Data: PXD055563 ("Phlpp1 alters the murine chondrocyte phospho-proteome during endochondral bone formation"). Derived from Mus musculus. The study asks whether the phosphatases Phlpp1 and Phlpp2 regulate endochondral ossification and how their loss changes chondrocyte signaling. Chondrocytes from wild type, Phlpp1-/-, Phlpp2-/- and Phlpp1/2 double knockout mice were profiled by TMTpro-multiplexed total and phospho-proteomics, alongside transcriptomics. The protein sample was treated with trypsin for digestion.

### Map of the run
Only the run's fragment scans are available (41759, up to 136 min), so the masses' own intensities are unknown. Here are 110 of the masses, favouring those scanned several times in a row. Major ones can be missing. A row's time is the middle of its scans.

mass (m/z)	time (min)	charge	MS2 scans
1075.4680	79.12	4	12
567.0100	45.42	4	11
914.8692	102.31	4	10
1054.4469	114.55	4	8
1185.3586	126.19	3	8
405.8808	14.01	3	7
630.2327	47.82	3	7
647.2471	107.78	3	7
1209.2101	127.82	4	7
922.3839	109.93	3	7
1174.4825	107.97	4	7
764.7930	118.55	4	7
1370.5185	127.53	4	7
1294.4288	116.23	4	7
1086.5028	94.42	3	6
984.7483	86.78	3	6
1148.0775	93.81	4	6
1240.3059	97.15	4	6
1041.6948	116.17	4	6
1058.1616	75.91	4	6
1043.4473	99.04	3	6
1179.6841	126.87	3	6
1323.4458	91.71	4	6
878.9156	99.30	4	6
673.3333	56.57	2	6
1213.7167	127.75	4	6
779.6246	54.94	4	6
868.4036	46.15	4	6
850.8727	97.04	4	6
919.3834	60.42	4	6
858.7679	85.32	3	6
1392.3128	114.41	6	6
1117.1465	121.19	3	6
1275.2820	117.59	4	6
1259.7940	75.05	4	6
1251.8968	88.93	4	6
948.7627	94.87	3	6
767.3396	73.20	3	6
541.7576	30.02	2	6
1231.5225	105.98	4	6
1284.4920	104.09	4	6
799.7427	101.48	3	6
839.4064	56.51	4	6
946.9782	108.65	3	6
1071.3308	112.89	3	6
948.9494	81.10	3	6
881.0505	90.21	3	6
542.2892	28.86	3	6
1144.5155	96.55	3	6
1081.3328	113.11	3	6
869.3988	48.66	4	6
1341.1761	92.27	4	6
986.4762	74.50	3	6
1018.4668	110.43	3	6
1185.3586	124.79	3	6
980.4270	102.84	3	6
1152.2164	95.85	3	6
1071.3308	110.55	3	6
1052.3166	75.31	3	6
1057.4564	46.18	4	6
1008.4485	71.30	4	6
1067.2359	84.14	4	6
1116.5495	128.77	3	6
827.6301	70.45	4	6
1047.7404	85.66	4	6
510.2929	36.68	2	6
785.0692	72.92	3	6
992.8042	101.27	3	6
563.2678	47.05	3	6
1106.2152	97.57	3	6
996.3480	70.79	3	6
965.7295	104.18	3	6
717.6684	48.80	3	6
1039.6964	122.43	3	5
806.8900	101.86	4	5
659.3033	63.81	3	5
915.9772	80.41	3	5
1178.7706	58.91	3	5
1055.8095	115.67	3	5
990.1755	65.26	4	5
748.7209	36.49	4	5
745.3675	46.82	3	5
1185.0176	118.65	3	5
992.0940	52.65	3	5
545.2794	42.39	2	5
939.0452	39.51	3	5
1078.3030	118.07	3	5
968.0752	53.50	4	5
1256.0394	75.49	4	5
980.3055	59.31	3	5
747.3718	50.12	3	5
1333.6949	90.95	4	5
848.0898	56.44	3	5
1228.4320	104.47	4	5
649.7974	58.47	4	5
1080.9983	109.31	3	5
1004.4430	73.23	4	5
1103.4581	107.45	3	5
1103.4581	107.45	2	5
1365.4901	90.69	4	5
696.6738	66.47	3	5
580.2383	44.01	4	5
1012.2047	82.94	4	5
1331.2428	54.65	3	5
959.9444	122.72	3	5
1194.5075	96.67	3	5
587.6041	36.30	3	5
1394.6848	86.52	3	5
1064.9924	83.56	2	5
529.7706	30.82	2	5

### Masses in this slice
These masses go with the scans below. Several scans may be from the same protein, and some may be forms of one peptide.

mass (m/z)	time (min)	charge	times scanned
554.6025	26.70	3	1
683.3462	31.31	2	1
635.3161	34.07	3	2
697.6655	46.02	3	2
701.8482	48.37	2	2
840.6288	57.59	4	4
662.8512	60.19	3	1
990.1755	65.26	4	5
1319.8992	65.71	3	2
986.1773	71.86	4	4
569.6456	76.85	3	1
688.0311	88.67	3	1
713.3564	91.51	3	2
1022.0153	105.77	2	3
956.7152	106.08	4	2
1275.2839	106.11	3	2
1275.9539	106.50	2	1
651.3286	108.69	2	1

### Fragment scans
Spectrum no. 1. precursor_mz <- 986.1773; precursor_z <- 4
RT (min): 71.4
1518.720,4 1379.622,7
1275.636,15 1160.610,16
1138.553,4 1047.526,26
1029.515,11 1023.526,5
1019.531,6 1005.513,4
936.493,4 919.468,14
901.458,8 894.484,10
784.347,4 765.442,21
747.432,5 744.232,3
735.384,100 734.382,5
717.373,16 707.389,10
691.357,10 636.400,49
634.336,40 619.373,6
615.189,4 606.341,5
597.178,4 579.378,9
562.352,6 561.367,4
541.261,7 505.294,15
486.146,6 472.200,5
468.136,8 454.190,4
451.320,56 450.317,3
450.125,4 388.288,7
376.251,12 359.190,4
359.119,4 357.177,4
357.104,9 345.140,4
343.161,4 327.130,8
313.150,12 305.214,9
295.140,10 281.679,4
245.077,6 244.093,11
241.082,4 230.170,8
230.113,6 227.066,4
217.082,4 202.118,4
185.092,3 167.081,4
Interpretation: (tmtpro)-AEETPSQLDQDTQVQDMDEGS(ph)DDEEEGQK(tmtpro) - 0.85; else (tmtpro)-AEETPSQLDQDT(ph)QVQDMDEGSDDEEEGQK(tmtpro) - 0.10
Fragment matches, assuming the first: internal-PS-H2O = 167.08, internal-PS = 185.09, internal-TQ-CO = 202.12, internal-DT = 217.08, internal-DE-H2O = 227.07, internal-TQ = 230.11, internal-DQ = 244.09, internal-DE = 245.08, y2-NH3++ = 281.68, internal-PSQ-H2O = 295.14, whole tag = 305.21, internal-PSQ = 313.15, internal-QDT-H2O = 327.13, internal-VQD = 343.16, internal-QDT = 345.14, internal-QLD = 357.18, internal-DQD = 359.12, b1+ = 376.25, y1+ = 451.32, internal-LDQD = 472.20, b2+ = 505.29, internal-PSQLD = 541.26, y2-H2O+ = 561.37, y2-NH3+ = 562.35, y2+ = 579.38, a3+ = 606.34, y3-NH3+ = 619.37, b3+ = 634.34, y3+ = 636.40, a4+ = 707.39, b4-H2O+ = 717.37, b4+ = 735.38, y4-H2O+ = 747.43, y4+ = 765.44, y5+ = 894.48, b6-H2O+ = 901.46, b6+ = 919.47, y6-H2O+ = 1005.51, a7+ = 1019.53, y6+ = 1023.53, b7-H2O+ = 1029.52, b7+ = 1047.53, y7+ = 1138.55, b8+ = 1160.61, b9+ = 1275.64, y10-H3PO4+ = 1379.62, b11+ = 1518.72

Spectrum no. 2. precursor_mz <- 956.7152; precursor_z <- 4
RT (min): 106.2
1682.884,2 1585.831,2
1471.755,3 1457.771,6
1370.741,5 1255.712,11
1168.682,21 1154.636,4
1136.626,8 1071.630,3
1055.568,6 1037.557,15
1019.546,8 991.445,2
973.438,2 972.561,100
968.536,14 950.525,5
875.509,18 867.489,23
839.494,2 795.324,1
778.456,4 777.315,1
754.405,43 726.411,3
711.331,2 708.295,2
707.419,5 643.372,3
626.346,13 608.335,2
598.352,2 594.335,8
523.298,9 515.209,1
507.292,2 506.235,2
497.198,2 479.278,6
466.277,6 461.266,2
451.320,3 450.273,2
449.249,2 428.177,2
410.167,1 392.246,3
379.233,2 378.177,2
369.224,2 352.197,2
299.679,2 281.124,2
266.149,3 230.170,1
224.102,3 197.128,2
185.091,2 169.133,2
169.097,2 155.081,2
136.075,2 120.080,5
Interpretation: (tmtpro)-SSFQITSVTTDYEGPGS(ph)PGASDSPVPPALAGPPPR - 0.85; else (tmtpro)-SSFQITSVTTDY(ph)EGPGSPGASDSPVPPALAGPPPR - 0.10
Fragment matches, assuming the first: imm(F) = 120.08, imm(Y) = 136.08, internal-GP = 155.08, internal-PA = 169.10, internal-PV-CO = 169.13, internal-SP = 185.09, internal-PV = 197.13, internal-PPA = 266.15, y3-NH3+ = 352.20, y3+ = 369.22, internal-PPAL = 379.23, b1+ = 392.25, internal-PGASD = 428.18, y4-NH3+ = 449.25, internal-PPALA = 450.27, b2-H2O+ = 461.27, y4+ = 466.28, b2+ = 479.28, internal-PPALAG = 507.29, internal-PGASDS = 515.21, y5+ = 523.30, y6+ = 594.34, a3+ = 598.35, b3-H2O+ = 608.34, b3+ = 626.35, y7+ = 707.42, a4+ = 726.41, b4+ = 754.41, y8+ = 778.46, a5+ = 839.49, b5+ = 867.49, y9+ = 875.51, b6-H2O+ = 950.53, b6+ = 968.54, y10+ = 972.56, b7-H2O+ = 1037.56, b7+ = 1055.57, y11+ = 1071.63, b8-H2O+ = 1136.63, b8+ = 1154.64, y12+ = 1168.68, y13+ = 1255.71, y14+ = 1370.74, y15+ = 1457.77, b11+ = 1471.76, y17+ = 1585.83, y18+ = 1682.88

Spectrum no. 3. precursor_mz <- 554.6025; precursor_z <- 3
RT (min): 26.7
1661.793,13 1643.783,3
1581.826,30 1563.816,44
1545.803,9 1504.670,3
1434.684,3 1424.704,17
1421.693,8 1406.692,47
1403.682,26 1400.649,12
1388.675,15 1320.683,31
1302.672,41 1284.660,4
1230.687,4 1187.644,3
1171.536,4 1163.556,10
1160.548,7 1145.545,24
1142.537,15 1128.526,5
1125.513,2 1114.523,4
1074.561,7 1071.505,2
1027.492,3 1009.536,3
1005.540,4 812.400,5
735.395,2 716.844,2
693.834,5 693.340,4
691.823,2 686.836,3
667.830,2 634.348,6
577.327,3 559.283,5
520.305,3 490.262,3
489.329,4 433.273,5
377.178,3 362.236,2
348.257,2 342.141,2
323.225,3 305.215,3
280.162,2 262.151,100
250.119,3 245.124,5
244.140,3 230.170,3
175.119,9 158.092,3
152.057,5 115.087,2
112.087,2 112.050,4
Interpretation: (tmtpro)-GASGGTGGRS(ph)LDSR - 0.99
Fragment matches: imm(R-NH3) = 112.09, y1-NH3+ = 158.09, y1+ = 175.12, y2-H2O+ = 244.14, y2-NH3+ = 245.12, y2+ = 262.15, whole tag = 305.22, b1+ = 362.24, y3+ = 377.18, b2+ = 433.27, y4+ = 490.26, b3+ = 520.31, y5-H3PO4+ = 559.28, b4+ = 577.33, b5+ = 634.35, b12-H2O++ = 691.82, b6+ = 735.40, b9+ = 1005.54, b10-H3PO4+ = 1074.56, b11-H3PO4+ = 1187.64, b12-H3PO4+ = 1302.67, b12+ = 1400.65, parent+ = 1661.79

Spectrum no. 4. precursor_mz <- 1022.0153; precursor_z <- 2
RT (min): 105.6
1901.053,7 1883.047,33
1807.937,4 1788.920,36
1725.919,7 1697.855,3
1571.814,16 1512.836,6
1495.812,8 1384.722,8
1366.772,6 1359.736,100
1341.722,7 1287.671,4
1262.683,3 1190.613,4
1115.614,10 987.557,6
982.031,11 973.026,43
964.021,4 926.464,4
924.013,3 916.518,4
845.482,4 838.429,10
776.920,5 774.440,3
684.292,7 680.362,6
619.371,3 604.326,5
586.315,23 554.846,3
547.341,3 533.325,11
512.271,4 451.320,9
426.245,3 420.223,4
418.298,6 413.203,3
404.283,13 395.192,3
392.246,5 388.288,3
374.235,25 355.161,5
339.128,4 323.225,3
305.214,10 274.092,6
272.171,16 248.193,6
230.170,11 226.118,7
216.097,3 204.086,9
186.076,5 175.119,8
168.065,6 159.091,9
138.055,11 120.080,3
Interpretation: (tmtpro)-S(ph)PDPFGAAAAQSLSLAR - 0.99
Fragment matches: imm(F) = 120.08, y1+ = 175.12, whole tag = 305.21, b3-H3PO4+ = 586.32, b3+ = 684.29, y7+ = 774.44, y8+ = 845.48, y9+ = 916.52, parent-H3PO4++ = 973.03, y10+ = 987.56, y12+ = 1115.61, y13+ = 1262.68, y14-H2O+ = 1341.72, y14+ = 1359.74, y16+ = 1571.81

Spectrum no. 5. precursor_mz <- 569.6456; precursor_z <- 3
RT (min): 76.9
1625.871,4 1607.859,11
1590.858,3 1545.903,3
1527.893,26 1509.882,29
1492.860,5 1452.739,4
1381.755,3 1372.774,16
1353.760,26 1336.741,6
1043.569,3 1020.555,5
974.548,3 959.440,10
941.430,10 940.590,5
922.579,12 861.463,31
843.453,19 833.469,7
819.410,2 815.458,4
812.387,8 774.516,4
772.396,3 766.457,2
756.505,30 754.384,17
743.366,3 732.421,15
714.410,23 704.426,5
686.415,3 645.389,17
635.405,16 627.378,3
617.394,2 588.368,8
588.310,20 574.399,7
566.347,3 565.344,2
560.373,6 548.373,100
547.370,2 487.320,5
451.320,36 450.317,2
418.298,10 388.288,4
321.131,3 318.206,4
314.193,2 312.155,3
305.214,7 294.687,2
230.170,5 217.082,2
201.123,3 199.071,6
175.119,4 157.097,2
Interpretation: (tmtpro)-LS(ph)TGSELSPK(tmtpro) - 0.90; else (tmtpro)-LST(ph)GSELSPK(tmtpro) - 0.10
Fragment matches, assuming the first: internal-SE-H2O = 199.07, internal-LS = 201.12, internal-SE = 217.08, whole tag = 305.21, y3++ = 318.21, b1+ = 418.30, y1+ = 451.32, b2-H3PO4+ = 487.32, y2+ = 548.37, b3-H3PO4+ = 588.37, y3-H2O+ = 617.39, y3+ = 635.41, b4-H3PO4+ = 645.39, b5-H3PO4+ = 732.42, b4+ = 743.37, b5-H2O+ = 812.39, b6-H3PO4+ = 861.46, b6-H2O+ = 941.43, b6+ = 959.44, b7-H3PO4+ = 974.55

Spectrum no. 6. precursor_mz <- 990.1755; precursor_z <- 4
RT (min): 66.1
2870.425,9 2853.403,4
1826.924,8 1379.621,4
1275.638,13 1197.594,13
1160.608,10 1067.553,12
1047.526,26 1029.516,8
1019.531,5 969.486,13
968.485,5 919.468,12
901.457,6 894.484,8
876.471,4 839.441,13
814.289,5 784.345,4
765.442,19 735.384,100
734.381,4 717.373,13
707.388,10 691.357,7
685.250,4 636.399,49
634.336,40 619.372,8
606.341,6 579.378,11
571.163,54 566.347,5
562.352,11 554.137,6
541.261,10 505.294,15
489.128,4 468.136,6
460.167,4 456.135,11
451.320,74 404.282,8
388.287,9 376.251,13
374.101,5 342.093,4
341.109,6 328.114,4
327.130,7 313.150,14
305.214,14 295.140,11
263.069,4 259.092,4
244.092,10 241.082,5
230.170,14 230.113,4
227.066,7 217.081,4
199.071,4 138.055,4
Relative to scan 1, the neutral mass is about 15.99 Da heavier. Recurring here: scan 1's b7+, b8+, b9+, y1+, y2+, y3+, y4+ and y5+.
Interpretation: (tmtpro)-AEETPSQLDQDTQVQDM(ox)DEGS(ph)DDEEEGQK(tmtpro) - 0.90; else (tmtpro)-AEETPSQLDQDT(ph)QVQDM(ox)DEGSDDEEEGQK(tmtpro) - 0.10
Fragment matches, assuming the first: internal-DT-H2O = 199.07, internal-DT = 217.08, internal-TQ = 230.11, internal-EE-H2O = 241.08, internal-DQ = 244.09, internal-EE = 259.09, internal-DM(ox) = 263.07, internal-PSQ-H2O = 295.14, whole tag = 305.21, internal-PSQ = 313.15, b1+ = 376.25, y1+ = 451.32, internal-DQDT = 460.17, b2+ = 505.29, internal-PSQLD = 541.26, y2-NH3+ = 562.35, y2+ = 579.38, a3+ = 606.34, y3-NH3+ = 619.37, b3+ = 634.34, y3+ = 636.40, a4+ = 707.39, b4-H2O+ = 717.37, b4+ = 735.38, y4+ = 765.44, y5-H2O+ = 876.47, y5+ = 894.48, b6-H2O+ = 901.46, b6+ = 919.47, a7+ = 1019.53, b7-H2O+ = 1029.52, b7+ = 1047.53, b8+ = 1160.61, b9+ = 1275.64, y10-H3PO4+ = 1379.62

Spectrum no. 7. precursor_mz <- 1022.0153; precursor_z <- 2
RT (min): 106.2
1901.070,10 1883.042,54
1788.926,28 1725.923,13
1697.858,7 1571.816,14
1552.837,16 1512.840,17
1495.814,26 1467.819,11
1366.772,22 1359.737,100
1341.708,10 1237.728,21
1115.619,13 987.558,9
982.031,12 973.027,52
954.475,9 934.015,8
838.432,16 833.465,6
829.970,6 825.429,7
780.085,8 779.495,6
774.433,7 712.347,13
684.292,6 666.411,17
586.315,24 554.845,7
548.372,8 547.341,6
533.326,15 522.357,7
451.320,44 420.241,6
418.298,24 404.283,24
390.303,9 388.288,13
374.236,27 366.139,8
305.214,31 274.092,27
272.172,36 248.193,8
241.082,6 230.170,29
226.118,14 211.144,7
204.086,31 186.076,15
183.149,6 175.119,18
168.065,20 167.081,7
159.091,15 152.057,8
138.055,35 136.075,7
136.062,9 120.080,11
Same precursor as scan 4. The peaks in common include that scan's b3+, y1+, y10+, y12+, y14+ and y16+.
Interpretation: (tmtpro)-S(ph)PDPFGAAAAQSLSLAR - 0.90
Fragment matches: imm(F) = 120.08, y1+ = 175.12, whole tag = 305.21, b3-H3PO4+ = 586.32, b3+ = 684.29, parent-H3PO4++ = 973.03, y10+ = 987.56, y12+ = 1115.62, y14+ = 1359.74, y16+ = 1571.82

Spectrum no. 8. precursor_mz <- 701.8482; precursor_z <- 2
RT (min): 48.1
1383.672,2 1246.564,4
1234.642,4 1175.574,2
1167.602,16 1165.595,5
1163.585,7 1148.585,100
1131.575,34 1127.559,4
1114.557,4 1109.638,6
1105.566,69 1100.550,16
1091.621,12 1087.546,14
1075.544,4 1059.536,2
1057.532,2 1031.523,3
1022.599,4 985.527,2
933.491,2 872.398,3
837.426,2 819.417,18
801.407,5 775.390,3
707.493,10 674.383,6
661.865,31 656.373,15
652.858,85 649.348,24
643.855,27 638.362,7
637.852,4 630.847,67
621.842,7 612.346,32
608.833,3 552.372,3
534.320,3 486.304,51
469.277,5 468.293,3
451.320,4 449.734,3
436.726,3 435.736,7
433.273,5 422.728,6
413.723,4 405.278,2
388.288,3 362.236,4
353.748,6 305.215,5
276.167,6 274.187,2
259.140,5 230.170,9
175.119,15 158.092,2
Interpretation: (tmtpro)-GATDTS(ph)PLTR - 0.90; else (tmtpro)-GATDT(ph)SPLTR - 0.10
Fragment matches, assuming the first: y1-NH3+ = 158.09, y1+ = 175.12, y2-NH3+ = 259.14, y2+ = 276.17, whole tag = 305.22, b1+ = 362.24, a2+ = 405.28, b2+ = 433.27, y8-H3PO4++ = 436.73, y4-H2O+ = 468.29, y4-NH3+ = 469.28, y4+ = 486.30, b3+ = 534.32, b4+ = 649.35, parent-H3PO4++ = 652.86, y6-H3PO4+ = 656.37, b6-H3PO4+ = 819.42

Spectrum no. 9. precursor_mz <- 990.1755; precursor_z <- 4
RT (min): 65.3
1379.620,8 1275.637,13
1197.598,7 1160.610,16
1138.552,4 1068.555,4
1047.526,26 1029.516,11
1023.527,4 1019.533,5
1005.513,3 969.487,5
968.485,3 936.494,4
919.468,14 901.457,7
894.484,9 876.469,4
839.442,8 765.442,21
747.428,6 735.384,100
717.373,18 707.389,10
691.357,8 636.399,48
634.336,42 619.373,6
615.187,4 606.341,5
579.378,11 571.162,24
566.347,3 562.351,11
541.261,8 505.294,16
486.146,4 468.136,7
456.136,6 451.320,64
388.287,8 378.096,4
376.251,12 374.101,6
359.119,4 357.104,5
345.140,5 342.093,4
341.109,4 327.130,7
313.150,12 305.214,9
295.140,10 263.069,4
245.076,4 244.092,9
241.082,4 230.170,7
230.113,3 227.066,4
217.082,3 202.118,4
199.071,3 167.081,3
The same precursor as scan 6. The peaks in common include scan 6's b7+, b8+, b9+, y1+, y2+, y3+, y4+ and y5+.
Interpretation: (tmtpro)-AEETPSQLDQDTQVQDM(ox)DEGS(ph)DDEEEGQK(tmtpro) - 0.85; else (tmtpro)-AEETPSQLDQDT(ph)QVQDM(ox)DEGSDDEEEGQK(tmtpro) - 0.10
Fragment matches, assuming the first: internal-DT-H2O = 199.07, internal-TQ-CO = 202.12, internal-DT = 217.08, internal-DE-H2O = 227.07, internal-TQ = 230.11, internal-DQ = 244.09, internal-DE = 245.08, internal-DM(ox) = 263.07, internal-PSQ-H2O = 295.14, whole tag = 305.21, internal-PSQ = 313.15, internal-QDT-H2O = 327.13, internal-QDT = 345.14, internal-DQD = 359.12, b1+ = 376.25, internal-DM(ox)D = 378.10, y1+ = 451.32, b2+ = 505.29, internal-PSQLD = 541.26, y2-NH3+ = 562.35, y2+ = 579.38, a3+ = 606.34, y3-NH3+ = 619.37, b3+ = 634.34, y3+ = 636.40, a4+ = 707.39, b4-H2O+ = 717.37, b4+ = 735.38, y4-H2O+ = 747.43, y4+ = 765.44, y5-H2O+ = 876.47, y5+ = 894.48, b6-H2O+ = 901.46, b6+ = 919.47, y6-H2O+ = 1005.51, a7+ = 1019.53, y6+ = 1023.53, b7-H2O+ = 1029.52, b7+ = 1047.53, y7+ = 1138.55, b8+ = 1160.61, b9+ = 1275.64, y10-H3PO4+ = 1379.62

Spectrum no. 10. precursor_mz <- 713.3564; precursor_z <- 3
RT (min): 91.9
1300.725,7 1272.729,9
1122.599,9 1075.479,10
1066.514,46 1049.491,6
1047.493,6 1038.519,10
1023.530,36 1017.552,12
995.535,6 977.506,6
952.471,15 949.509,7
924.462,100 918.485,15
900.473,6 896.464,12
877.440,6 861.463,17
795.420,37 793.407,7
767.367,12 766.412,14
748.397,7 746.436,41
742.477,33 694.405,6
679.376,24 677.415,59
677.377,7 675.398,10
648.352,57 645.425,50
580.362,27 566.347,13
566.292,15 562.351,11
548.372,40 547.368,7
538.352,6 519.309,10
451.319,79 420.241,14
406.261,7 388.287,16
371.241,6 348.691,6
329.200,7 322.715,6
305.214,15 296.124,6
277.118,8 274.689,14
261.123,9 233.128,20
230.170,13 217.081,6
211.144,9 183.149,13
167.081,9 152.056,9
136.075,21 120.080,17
Interpretation: (tmtpro)-DVEFEVVGDS(ph)PEK(tmtpro) - 0.99
Fragment matches: imm(F) = 120.08, internal-EF = 277.12, whole tag = 305.21, b1+ = 420.24, y1+ = 451.32, b2+ = 519.31, y2-H2O+ = 562.35, y2+ = 580.36, b3+ = 648.35, y3+ = 677.42, y4-H3PO4+ = 746.44, b4+ = 795.42, y5-H3PO4+ = 861.46, a5+ = 896.46, y6-H3PO4+ = 918.49, b5+ = 924.46, a6+ = 995.54, y7-H3PO4+ = 1017.55, b6+ = 1023.53, b7+ = 1122.60

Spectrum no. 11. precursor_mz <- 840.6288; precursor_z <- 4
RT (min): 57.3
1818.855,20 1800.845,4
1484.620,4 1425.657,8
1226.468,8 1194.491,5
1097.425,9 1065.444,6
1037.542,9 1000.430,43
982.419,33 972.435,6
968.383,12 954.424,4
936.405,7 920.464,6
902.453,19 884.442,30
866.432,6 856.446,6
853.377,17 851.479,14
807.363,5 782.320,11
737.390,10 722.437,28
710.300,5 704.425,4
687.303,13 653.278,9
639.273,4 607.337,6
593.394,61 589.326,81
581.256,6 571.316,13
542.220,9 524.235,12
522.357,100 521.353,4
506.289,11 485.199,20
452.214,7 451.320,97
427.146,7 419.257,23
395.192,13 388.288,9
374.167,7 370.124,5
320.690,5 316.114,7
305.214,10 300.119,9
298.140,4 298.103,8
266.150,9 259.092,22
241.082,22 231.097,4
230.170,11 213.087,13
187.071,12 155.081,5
Interpretation: (tmtpro)-NST(ph)PSEPDSGQGPPAEEEEGEEEAAK(tmtpro) - 0.85
Fragment matches: internal-GP = 155.08, internal-EG = 187.07, internal-PD = 213.09, internal-EE-CO = 231.10, internal-EE-H2O = 241.08, internal-EE = 259.09, internal-PPA = 266.15, internal-EEG-H2O = 298.10, internal-PAE = 298.14, internal-PDS = 300.12, whole tag = 305.21, internal-EEG = 316.11, internal-PPAE = 395.19, b1+ = 419.26, y1+ = 451.32, internal-PDSGQ = 485.20, b2+ = 506.29, y2+ = 522.36, internal-PPAEE = 524.24, internal-PDSGQG = 542.22, b3-H3PO4+ = 589.33, y3+ = 593.39, internal-PPAEEE = 653.28, b3+ = 687.30, y4-H2O+ = 704.43, y4+ = 722.44, y5+ = 851.48, b5-H2O+ = 853.38, b6-H3PO4+ = 902.45, a6+ = 972.44, b6-H2O+ = 982.42, b6+ = 1000.43, y7+ = 1037.54, b8-H2O+ = 1194.49, b11+ = 1484.62, y14-H2O+ = 1800.85, y14+ = 1818.86

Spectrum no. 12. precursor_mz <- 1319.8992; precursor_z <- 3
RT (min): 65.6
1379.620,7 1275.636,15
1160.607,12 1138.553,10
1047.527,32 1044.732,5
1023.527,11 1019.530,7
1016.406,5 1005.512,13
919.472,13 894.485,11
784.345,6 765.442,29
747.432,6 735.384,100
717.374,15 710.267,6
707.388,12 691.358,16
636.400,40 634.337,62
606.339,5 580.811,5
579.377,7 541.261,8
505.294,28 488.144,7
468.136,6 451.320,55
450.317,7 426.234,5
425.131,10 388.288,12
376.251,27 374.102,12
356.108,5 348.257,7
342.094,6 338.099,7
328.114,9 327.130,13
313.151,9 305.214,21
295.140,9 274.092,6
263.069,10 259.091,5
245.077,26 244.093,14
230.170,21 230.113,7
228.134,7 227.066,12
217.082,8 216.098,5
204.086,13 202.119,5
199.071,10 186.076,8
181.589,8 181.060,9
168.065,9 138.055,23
Same neutral mass as scan 6, at another charge and at about the same time. Recurring here: that scan's b7+, b8+, b9+, y1+, y2+, y3+, y4+ and y5+.
Interpretation: (tmtpro)-AEETPSQLDQDTQVQDM(ox)DEGS(ph)DDEEEGQK(tmtpro) - 0.85; else (tmtpro)-AEETPSQLDQDT(ph)QVQDM(ox)DEGSDDEEEGQK(tmtpro) - 0.15
Fragment matches, assuming the first: internal-DT-H2O = 199.07, internal-TQ-CO = 202.12, internal-SQ = 216.10, internal-DT = 217.08, internal-DE-H2O = 227.07, internal-QV = 228.13, internal-TQ = 230.11, internal-DQ = 244.09, internal-DE = 245.08, internal-EE = 259.09, internal-DM(ox) = 263.07, internal-PSQ-H2O = 295.14, whole tag = 305.21, internal-PSQ = 313.15, a1+ = 348.26, b1+ = 376.25, internal-PSQL = 426.23, y1+ = 451.32, b2+ = 505.29, internal-PSQLD = 541.26, y2+ = 579.38, a3+ = 606.34, b3+ = 634.34, y3+ = 636.40, a4+ = 707.39, b4-H2O+ = 717.37, b4+ = 735.38, y4-H2O+ = 747.43, y4+ = 765.44, y5+ = 894.49, b6+ = 919.47, y6-H2O+ = 1005.51, a7+ = 1019.53, y6+ = 1023.53, b7+ = 1047.53, y7+ = 1138.55, b8+ = 1160.61, b9+ = 1275.64, y10-H3PO4+ = 1379.62

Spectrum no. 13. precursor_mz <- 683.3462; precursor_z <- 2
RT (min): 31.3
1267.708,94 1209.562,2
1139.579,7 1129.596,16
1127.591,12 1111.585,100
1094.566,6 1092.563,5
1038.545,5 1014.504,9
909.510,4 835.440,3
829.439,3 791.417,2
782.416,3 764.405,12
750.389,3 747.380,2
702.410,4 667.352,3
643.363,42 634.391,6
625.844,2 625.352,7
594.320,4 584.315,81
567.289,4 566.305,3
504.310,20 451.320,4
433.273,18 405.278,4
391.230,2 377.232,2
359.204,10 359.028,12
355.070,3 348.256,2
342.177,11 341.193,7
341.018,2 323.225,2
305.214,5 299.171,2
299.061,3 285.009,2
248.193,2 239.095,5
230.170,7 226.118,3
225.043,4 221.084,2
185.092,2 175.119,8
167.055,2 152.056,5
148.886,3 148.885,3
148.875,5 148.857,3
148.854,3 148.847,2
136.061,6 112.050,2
Interpretation: (tmtpro)-QAPT(ph)PQPSR - 0.99
Fragment matches: y1+ = 175.12, whole tag = 305.21, y3-H2O+ = 341.19, y3-NH3+ = 342.18, y3+ = 359.20, a1+ = 405.28, b1+ = 433.27, b2+ = 504.31, y5-H2O+ = 566.31, y5-NH3+ = 567.29, y5+ = 584.32, y6-H3PO4+ = 667.35, y7-H3PO4+ = 764.41, y8-H3PO4+ = 835.44, b6-H3PO4+ = 909.51

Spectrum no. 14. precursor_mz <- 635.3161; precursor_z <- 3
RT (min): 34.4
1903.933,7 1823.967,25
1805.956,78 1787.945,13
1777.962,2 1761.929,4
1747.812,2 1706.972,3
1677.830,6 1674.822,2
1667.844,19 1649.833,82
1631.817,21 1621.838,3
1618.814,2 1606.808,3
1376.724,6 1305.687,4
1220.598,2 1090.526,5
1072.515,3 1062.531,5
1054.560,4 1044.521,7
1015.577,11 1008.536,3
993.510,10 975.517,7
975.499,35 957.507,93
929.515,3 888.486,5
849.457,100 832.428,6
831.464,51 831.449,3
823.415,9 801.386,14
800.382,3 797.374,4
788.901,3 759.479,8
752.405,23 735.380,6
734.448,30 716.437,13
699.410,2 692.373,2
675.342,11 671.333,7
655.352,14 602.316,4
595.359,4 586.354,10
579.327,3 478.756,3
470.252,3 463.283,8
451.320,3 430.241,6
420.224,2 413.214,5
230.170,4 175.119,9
Interpretation: (tmtpro)-GTPRN(deam)GS(ph)PPPGAPASR - 0.90
Fragment matches: y1+ = 175.12, y4-NH3+ = 413.21, internal-PPPGA = 420.22, y4+ = 430.24, b2+ = 463.28, y7+ = 655.35, b4-NH3+ = 699.41, b4+ = 716.44, y8-NH3+ = 735.38, y8+ = 752.41, y9-H2O+ = 831.45, b5+ = 831.46, y9-NH3+ = 832.43, y9+ = 849.46, b6+ = 888.49, b7-H3PO4+ = 957.51, y11-H3PO4+ = 975.50, b8-H3PO4+ = 1054.56, y12-H3PO4+ = 1090.53, b11-H3PO4+ = 1305.69, b12-H3PO4+ = 1376.72, parent+ = 1903.93

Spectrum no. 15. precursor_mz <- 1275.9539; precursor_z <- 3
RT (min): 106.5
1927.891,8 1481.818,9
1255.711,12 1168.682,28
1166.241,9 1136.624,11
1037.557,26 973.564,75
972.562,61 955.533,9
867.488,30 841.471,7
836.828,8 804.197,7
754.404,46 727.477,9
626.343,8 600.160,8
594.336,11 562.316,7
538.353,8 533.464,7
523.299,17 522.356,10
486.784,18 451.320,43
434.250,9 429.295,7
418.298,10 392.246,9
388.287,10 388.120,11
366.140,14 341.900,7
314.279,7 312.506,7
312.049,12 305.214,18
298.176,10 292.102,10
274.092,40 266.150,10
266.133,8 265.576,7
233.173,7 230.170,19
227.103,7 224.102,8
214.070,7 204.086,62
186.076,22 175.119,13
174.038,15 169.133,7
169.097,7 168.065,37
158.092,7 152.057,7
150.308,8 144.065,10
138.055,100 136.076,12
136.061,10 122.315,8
Interpretation: (tmtpro)-SSFQIT(ph)SVTTDYEGPGSPGASDSPVPPALAGPPPR as its M+2 isotope - 0.35; else (tmtpro)-SSFQITS(ph)VTTDYEGPGSPGASDSPVPPALAGPPPR as its M+2 isotope - 0.25; else (tmtpro)-SSFQITSVTTDY(ph)EGPGSPGASDSPVPPALAGPPPR as its M+2 isotope - 0.15
Fragment matches, assuming the first: imm(Y) = 136.08, y1-NH3+ = 158.09, y1+ = 175.12, internal-PPA = 266.15, whole tag = 305.21, b1+ = 392.25, y10++ = 486.78, y5+ = 523.30, y6+ = 594.34, b3+ = 626.34, b4+ = 754.40, b5+ = 867.49, y10-NH3+ = 955.53, y10+ = 972.56, y10+ 13C = 973.56, b7-H3PO4+ = 1037.56, b8-H3PO4+ = 1136.62, y12+ = 1168.68, y13+ = 1255.71

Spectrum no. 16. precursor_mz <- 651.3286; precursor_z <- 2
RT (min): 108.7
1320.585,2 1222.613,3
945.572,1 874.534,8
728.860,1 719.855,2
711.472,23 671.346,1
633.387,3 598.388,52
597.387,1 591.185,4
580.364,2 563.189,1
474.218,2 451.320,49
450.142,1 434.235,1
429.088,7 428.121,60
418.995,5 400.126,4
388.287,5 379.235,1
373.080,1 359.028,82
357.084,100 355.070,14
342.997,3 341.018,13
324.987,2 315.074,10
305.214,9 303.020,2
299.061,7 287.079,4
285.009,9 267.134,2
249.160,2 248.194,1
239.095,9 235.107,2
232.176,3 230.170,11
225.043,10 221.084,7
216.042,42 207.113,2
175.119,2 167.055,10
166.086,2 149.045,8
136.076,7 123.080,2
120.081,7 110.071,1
Interpretation: (ac)-AY(ph)AYLFK(tmtpro) - 0.99
Fragment matches: imm(F) = 120.08, imm(Y) = 136.08, internal-AY-CO = 207.11, imm(Y(ph)) = 216.04, internal-AY = 235.11, internal-Y(ph)A-CO = 287.08, whole tag = 305.21, internal-Y(ph)A = 315.07, b2+ = 357.08, a3+ = 400.13, b3+ = 428.12, y1+ = 451.32, a4+ = 563.19, b4+ = 591.19, y2+ = 598.39, y3+ = 711.47, y4+ = 874.53, y5+ = 945.57

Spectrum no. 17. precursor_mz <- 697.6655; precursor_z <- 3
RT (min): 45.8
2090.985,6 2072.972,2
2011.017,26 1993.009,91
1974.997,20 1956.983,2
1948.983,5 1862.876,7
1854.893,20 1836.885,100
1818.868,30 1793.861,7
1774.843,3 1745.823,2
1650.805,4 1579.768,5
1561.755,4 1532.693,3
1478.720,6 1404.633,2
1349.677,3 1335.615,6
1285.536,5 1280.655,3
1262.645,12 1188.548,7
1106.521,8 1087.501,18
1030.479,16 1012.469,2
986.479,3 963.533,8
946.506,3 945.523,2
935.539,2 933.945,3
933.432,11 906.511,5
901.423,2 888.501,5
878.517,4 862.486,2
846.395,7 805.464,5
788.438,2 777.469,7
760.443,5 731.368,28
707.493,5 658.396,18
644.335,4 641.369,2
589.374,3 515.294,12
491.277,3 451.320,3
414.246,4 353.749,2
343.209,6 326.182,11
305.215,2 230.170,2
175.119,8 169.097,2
Interpretation: (tmtpro)-RAGS(ph)FTGPSDSETAPAR - 0.99
Fragment matches: internal-AP = 169.10, y1+ = 175.12, whole tag = 305.22, y3-NH3+ = 326.18, y3+ = 343.21, y4+ = 414.25, y5+ = 515.29, b3+ = 589.37, y6+ = 644.34, b4-H3PO4+ = 658.40, y7+ = 731.37, b5-H3PO4+ = 805.46, y8+ = 846.40, b6-H3PO4+ = 906.51, y9+ = 933.43, b7-H3PO4+ = 963.53, b6-H2O+ = 986.48, y10-H2O+ = 1012.47, y10+ = 1030.48, y11+ = 1087.50, y12+ = 1188.55, b10-H3PO4+ = 1262.65, y13+ = 1335.62, b11-H3PO4+ = 1349.68, y14-H3PO4+ = 1404.63, b12-H3PO4+ = 1478.72, y16-H3PO4+ = 1532.69, b13-H3PO4+ = 1579.77, b14-H3PO4+ = 1650.81, parent+ = 2090.99

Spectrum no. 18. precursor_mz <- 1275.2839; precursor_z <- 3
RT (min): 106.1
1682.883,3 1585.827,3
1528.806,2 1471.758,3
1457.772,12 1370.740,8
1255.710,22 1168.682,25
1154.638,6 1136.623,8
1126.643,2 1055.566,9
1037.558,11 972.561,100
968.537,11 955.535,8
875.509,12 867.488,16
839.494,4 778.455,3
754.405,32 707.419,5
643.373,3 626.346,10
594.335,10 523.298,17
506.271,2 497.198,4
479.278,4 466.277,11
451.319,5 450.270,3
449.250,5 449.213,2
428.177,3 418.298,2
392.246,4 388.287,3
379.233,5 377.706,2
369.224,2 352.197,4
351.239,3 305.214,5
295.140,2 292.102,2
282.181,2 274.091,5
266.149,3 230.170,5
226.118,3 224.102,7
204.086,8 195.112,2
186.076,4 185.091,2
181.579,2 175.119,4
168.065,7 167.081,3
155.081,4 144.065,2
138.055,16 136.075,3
The same neutral mass as scan 2, in a different charge state and at about the same time. Shared peaks include scan 2's y8+, y9+, y10+, y12+, y14+, y15+, y17+ and y18+.
Interpretation: (tmtpro)-SSFQITSVTTDYEGPGS(ph)PGASDSPVPPALAGPPPR - 0.75; else (tmtpro)-SSFQITSVTTDY(ph)EGPGSPGASDSPVPPALAGPPPR - 0.20
Fragment matches, assuming the first: imm(Y) = 136.08, internal-GP = 155.08, internal-SP-H2O = 167.08, y1+ = 175.12, internal-SP = 185.09, internal-PP = 195.11, internal-PGA = 226.12, internal-PPA = 266.15, internal-PAL = 282.18, whole tag = 305.21, y3-NH3+ = 352.20, y3+ = 369.22, internal-PPAL = 379.23, b1+ = 392.25, internal-PGASD = 428.18, y4-NH3+ = 449.25, internal-PPALA = 450.27, y4+ = 466.28, b2+ = 479.28, y5-NH3+ = 506.27, y5+ = 523.30, y6+ = 594.34, b3+ = 626.35, y7+ = 707.42, b4+ = 754.41, y8+ = 778.46, a5+ = 839.49, b5+ = 867.49, y9+ = 875.51, y10-NH3+ = 955.54, b6+ = 968.54, y10+ = 972.56, b7-H2O+ = 1037.56, b7+ = 1055.57, a8+ = 1126.64, b8-H2O+ = 1136.62, b8+ = 1154.64, y12+ = 1168.68, y14+ = 1370.74, y15+ = 1457.77, b11+ = 1471.76, y16+ = 1528.81, y17+ = 1585.83, y18+ = 1682.88

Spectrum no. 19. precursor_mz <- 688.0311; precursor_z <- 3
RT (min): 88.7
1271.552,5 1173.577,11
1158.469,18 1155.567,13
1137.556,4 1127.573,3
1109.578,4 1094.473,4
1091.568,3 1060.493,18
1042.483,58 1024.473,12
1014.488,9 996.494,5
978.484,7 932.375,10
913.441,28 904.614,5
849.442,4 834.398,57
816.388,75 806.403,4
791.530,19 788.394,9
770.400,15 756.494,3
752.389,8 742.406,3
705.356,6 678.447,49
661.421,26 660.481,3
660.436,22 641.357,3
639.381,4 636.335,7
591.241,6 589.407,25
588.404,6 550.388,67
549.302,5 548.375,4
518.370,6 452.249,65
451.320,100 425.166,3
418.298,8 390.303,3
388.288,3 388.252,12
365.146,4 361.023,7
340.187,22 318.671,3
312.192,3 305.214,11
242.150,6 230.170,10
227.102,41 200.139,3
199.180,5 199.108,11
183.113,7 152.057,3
Interpretation: (tmtpro)-M(ox)PSS(ph)EPELIQVK(tmtpro) - 0.99
Fragment matches: internal-EP-CO = 199.11, internal-EP = 227.10, internal-IQ = 242.15, whole tag = 305.21, internal-PEL = 340.19, y1+ = 451.32, b1+ = 452.25, b2+ = 549.30, y2+ = 550.39, b3+ = 636.34, y3-H2O+ = 660.44, y3-NH3+ = 661.42, y3+ = 678.45, b4-H3PO4+ = 705.36, y4+ = 791.53, b5-H3PO4+ = 834.40, y5+ = 904.61, b5+ = 932.38, b7-H3PO4+ = 1060.49, b7-CH4SO+ = 1094.47, b7+ = 1158.47, b8-H3PO4+ = 1173.58, b8+ = 1271.55

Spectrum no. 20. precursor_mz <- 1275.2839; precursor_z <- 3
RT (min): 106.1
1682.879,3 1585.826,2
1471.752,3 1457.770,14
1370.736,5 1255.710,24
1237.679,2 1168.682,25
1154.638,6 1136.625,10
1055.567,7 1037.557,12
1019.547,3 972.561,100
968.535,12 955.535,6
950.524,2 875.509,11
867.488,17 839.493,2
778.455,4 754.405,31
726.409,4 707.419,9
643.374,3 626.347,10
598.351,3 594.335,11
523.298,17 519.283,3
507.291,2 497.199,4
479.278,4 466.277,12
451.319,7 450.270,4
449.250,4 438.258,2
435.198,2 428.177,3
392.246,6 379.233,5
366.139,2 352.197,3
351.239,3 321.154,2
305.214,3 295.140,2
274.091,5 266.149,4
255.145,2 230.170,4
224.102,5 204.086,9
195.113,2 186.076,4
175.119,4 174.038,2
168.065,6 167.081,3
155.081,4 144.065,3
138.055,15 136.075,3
Same neutral mass as scan 2, in a different charge state and at about the same time. Recurring here: scan 2's y9+, y10+, y12+, y13+, y14+, y15+, y17+ and y18+.
Interpretation: (tmtpro)-SSFQITSVTTDYEGPGS(ph)PGASDSPVPPALAGPPPR - 0.80; else (tmtpro)-SSFQITSVTTDY(ph)EGPGSPGASDSPVPPALAGPPPR - 0.15
Fragment matches, assuming the first: imm(Y) = 136.08, internal-GP = 155.08, y1+ = 175.12, internal-PP = 195.11, y2-NH3+ = 255.15, internal-PPA = 266.15, whole tag = 305.21, y3-NH3+ = 352.20, internal-PPAL = 379.23, b1+ = 392.25, internal-PGASD = 428.18, y9++ = 438.26, y4-NH3+ = 449.25, internal-PPALA = 450.27, y4+ = 466.28, b2+ = 479.28, internal-PPALAG = 507.29, y5+ = 523.30, y6+ = 594.34, a3+ = 598.35, b3+ = 626.35, y7+ = 707.42, a4+ = 726.41, b4+ = 754.41, y8+ = 778.46, a5+ = 839.49, b5+ = 867.49, y9+ = 875.51, b6-H2O+ = 950.52, y10-NH3+ = 955.54, b6+ = 968.54, y10+ = 972.56, b7-H2O+ = 1037.56, b7+ = 1055.57, b8-H2O+ = 1136.63, b8+ = 1154.64, y12+ = 1168.68, b9-H2O+ = 1237.68, y13+ = 1255.71, y14+ = 1370.74, y15+ = 1457.77, b11+ = 1471.75, y17+ = 1585.83, y18+ = 1682.88

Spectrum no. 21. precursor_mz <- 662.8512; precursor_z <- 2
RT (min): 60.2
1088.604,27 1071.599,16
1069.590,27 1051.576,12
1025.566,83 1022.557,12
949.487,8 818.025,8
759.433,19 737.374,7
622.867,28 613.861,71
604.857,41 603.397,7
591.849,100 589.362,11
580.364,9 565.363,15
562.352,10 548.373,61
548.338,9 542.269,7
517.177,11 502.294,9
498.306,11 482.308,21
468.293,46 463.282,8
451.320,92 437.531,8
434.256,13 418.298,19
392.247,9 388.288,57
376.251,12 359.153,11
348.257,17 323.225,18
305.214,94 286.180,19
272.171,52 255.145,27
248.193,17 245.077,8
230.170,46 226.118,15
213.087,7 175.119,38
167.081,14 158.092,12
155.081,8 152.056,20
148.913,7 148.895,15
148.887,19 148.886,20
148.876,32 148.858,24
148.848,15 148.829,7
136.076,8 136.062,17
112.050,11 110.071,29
Interpretation: (tmtpro)-LGNTS(ph)PVPR - 0.90; else (tmtpro)-LGNT(ph)SPVPR - 0.10
Fragment matches, assuming the first: y1-NH3+ = 158.09, y1+ = 175.12, y2-NH3+ = 255.15, y2+ = 272.17, whole tag = 305.21, b1+ = 418.30, y4+ = 468.29, b3+ = 589.36, parent-H3PO4++ = 613.86, b5-H3PO4+ = 759.43

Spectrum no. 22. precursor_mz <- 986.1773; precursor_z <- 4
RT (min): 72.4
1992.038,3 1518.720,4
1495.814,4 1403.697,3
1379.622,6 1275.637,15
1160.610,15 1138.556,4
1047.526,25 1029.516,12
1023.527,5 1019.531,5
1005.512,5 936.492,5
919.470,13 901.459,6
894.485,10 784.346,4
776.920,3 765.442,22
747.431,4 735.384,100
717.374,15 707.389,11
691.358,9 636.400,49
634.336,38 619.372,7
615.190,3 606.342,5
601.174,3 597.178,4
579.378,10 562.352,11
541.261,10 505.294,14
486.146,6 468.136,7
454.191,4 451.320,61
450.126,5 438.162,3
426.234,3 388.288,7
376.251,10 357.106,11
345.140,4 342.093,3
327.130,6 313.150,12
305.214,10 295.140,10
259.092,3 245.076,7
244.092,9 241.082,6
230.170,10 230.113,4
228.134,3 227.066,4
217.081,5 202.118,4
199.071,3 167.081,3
Same precursor as scan 1. The peaks in common include scan 1's b11+, y1+, y2+, y3+, y4+, y5+, y6+ and y7+.
Interpretation: (tmtpro)-AEETPSQLDQDTQVQDMDEGS(ph)DDEEEGQK(tmtpro) - 0.90; else (tmtpro)-AEETPSQLDQDT(ph)QVQDMDEGSDDEEEGQK(tmtpro) - 0.10
Fragment matches, assuming the first: internal-DT-H2O = 199.07, internal-TQ-CO = 202.12, internal-DT = 217.08, internal-DE-H2O = 227.07, internal-QV = 228.13, internal-TQ = 230.11, internal-EE-H2O = 241.08, internal-DQ = 244.09, internal-DE = 245.08, internal-EE = 259.09, internal-PSQ-H2O = 295.14, whole tag = 305.21, internal-PSQ = 313.15, internal-QDT-H2O = 327.13, internal-QDT = 345.14, b1+ = 376.25, internal-PSQL = 426.23, y1+ = 451.32, b2+ = 505.29, internal-PSQLD = 541.26, y2-NH3+ = 562.35, y2+ = 579.38, a3+ = 606.34, y3-NH3+ = 619.37, b3+ = 634.34, y3+ = 636.40, a4+ = 707.39, b4-H2O+ = 717.37, b4+ = 735.38, y4-H2O+ = 747.43, y4+ = 765.44, y5+ = 894.49, b6-H2O+ = 901.46, b6+ = 919.47, y6-H2O+ = 1005.51, a7+ = 1019.53, y6+ = 1023.53, b7-H2O+ = 1029.52, b7+ = 1047.53, y7+ = 1138.56, b8+ = 1160.61, b9+ = 1275.64, y10-H3PO4+ = 1379.62, b10+ = 1403.70, b11+ = 1518.72

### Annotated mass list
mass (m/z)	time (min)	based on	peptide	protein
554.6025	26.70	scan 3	(tmtpro)-GASGGTGGRS(ph)LDSR	Tsc22d4
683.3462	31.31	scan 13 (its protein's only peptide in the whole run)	(tmtpro)-QAPT(ph)PQPSR	Custos (rests on one peptide)
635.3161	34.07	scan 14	(tmtpro)-GTPRN(deam)GS(ph)PPPGAPASR	Tsc22d4
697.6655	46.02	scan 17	(tmtpro)-RAGS(ph)FTGPSDSETAPAR	Cep170b
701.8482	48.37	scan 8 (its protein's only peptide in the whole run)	(tmtpro)-GATDTS(ph)PLTR (site uncertain)	Kif21b (rests on one peptide)
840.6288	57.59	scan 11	(tmtpro)-NST(ph)PSEPDSGQGPPAEEEEGEEEAAK(tmtpro)	Hdgf
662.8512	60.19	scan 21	(tmtpro)-LGNTS(ph)PVPR (site uncertain)	Cep170b
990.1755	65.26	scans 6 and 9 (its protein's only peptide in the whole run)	(tmtpro)-AEETPSQLDQDTQVQDM(ox)DEGS(ph)DDEEEGQK(tmtpro) (site uncertain)	Sf3a1 (rests on one peptide)
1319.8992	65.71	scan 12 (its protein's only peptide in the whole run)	(tmtpro)-AEETPSQLDQDTQVQDM(ox)DEGS(ph)DDEEEGQK(tmtpro) (site uncertain)	Sf3a1 (rests on one peptide)
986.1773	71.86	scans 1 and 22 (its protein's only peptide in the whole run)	(tmtpro)-AEETPSQLDQDTQVQDMDEGS(ph)DDEEEGQK(tmtpro) (site uncertain)	Sf3a1 (rests on one peptide)
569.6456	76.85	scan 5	(tmtpro)-LS(ph)TGSELSPK(tmtpro) (site uncertain)	Map7d1
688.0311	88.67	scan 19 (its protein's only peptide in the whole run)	(tmtpro)-M(ox)PSS(ph)EPELIQVK(tmtpro)	Slc1a5 (rests on one peptide)
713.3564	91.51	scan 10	(tmtpro)-DVEFEVVGDS(ph)PEK(tmtpro)	Uba2
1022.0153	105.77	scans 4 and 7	(tmtpro)-S(ph)PDPFGAAAAQSLSLAR	Tsc22d4
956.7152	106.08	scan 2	(tmtpro)-SSFQITSVTTDYEGPGS(ph)PGASDSPVPPALAGPPPR (site uncertain)	Tsc22d4
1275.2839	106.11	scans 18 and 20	(tmtpro)-SSFQITSVTTDYEGPGS(ph)PGASDSPVPPALAGPPPR (site uncertain)	Tsc22d4
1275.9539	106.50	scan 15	(tmtpro)-SSFQIT(ph)SVTTDYEGPGSPGASDSPVPPALAGPPPR as its M+2 isotope (only a guess)	Tsc22d4, if the peptide is right
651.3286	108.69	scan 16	(ac)-AY(ph)AYLFK(tmtpro)	Rab2a

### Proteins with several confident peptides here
- Scans 2, 3, 4, 7, 14, 18 and 20: 4 peptides of TSC22 domain family protein 4 (Tsc22d4, Q9EQN3). These scans cover residues 8-42, 56-71, 114-127 and 271-287 of its 387 residues. Scan 15 may belong here too.
- Scans 17 and 21: 2 peptides of Centrosomal protein of 170 kDa protein B (Cep170b, Q80U49). These scans cover residues 474-482 and 1163-1179 of its 1574 residues.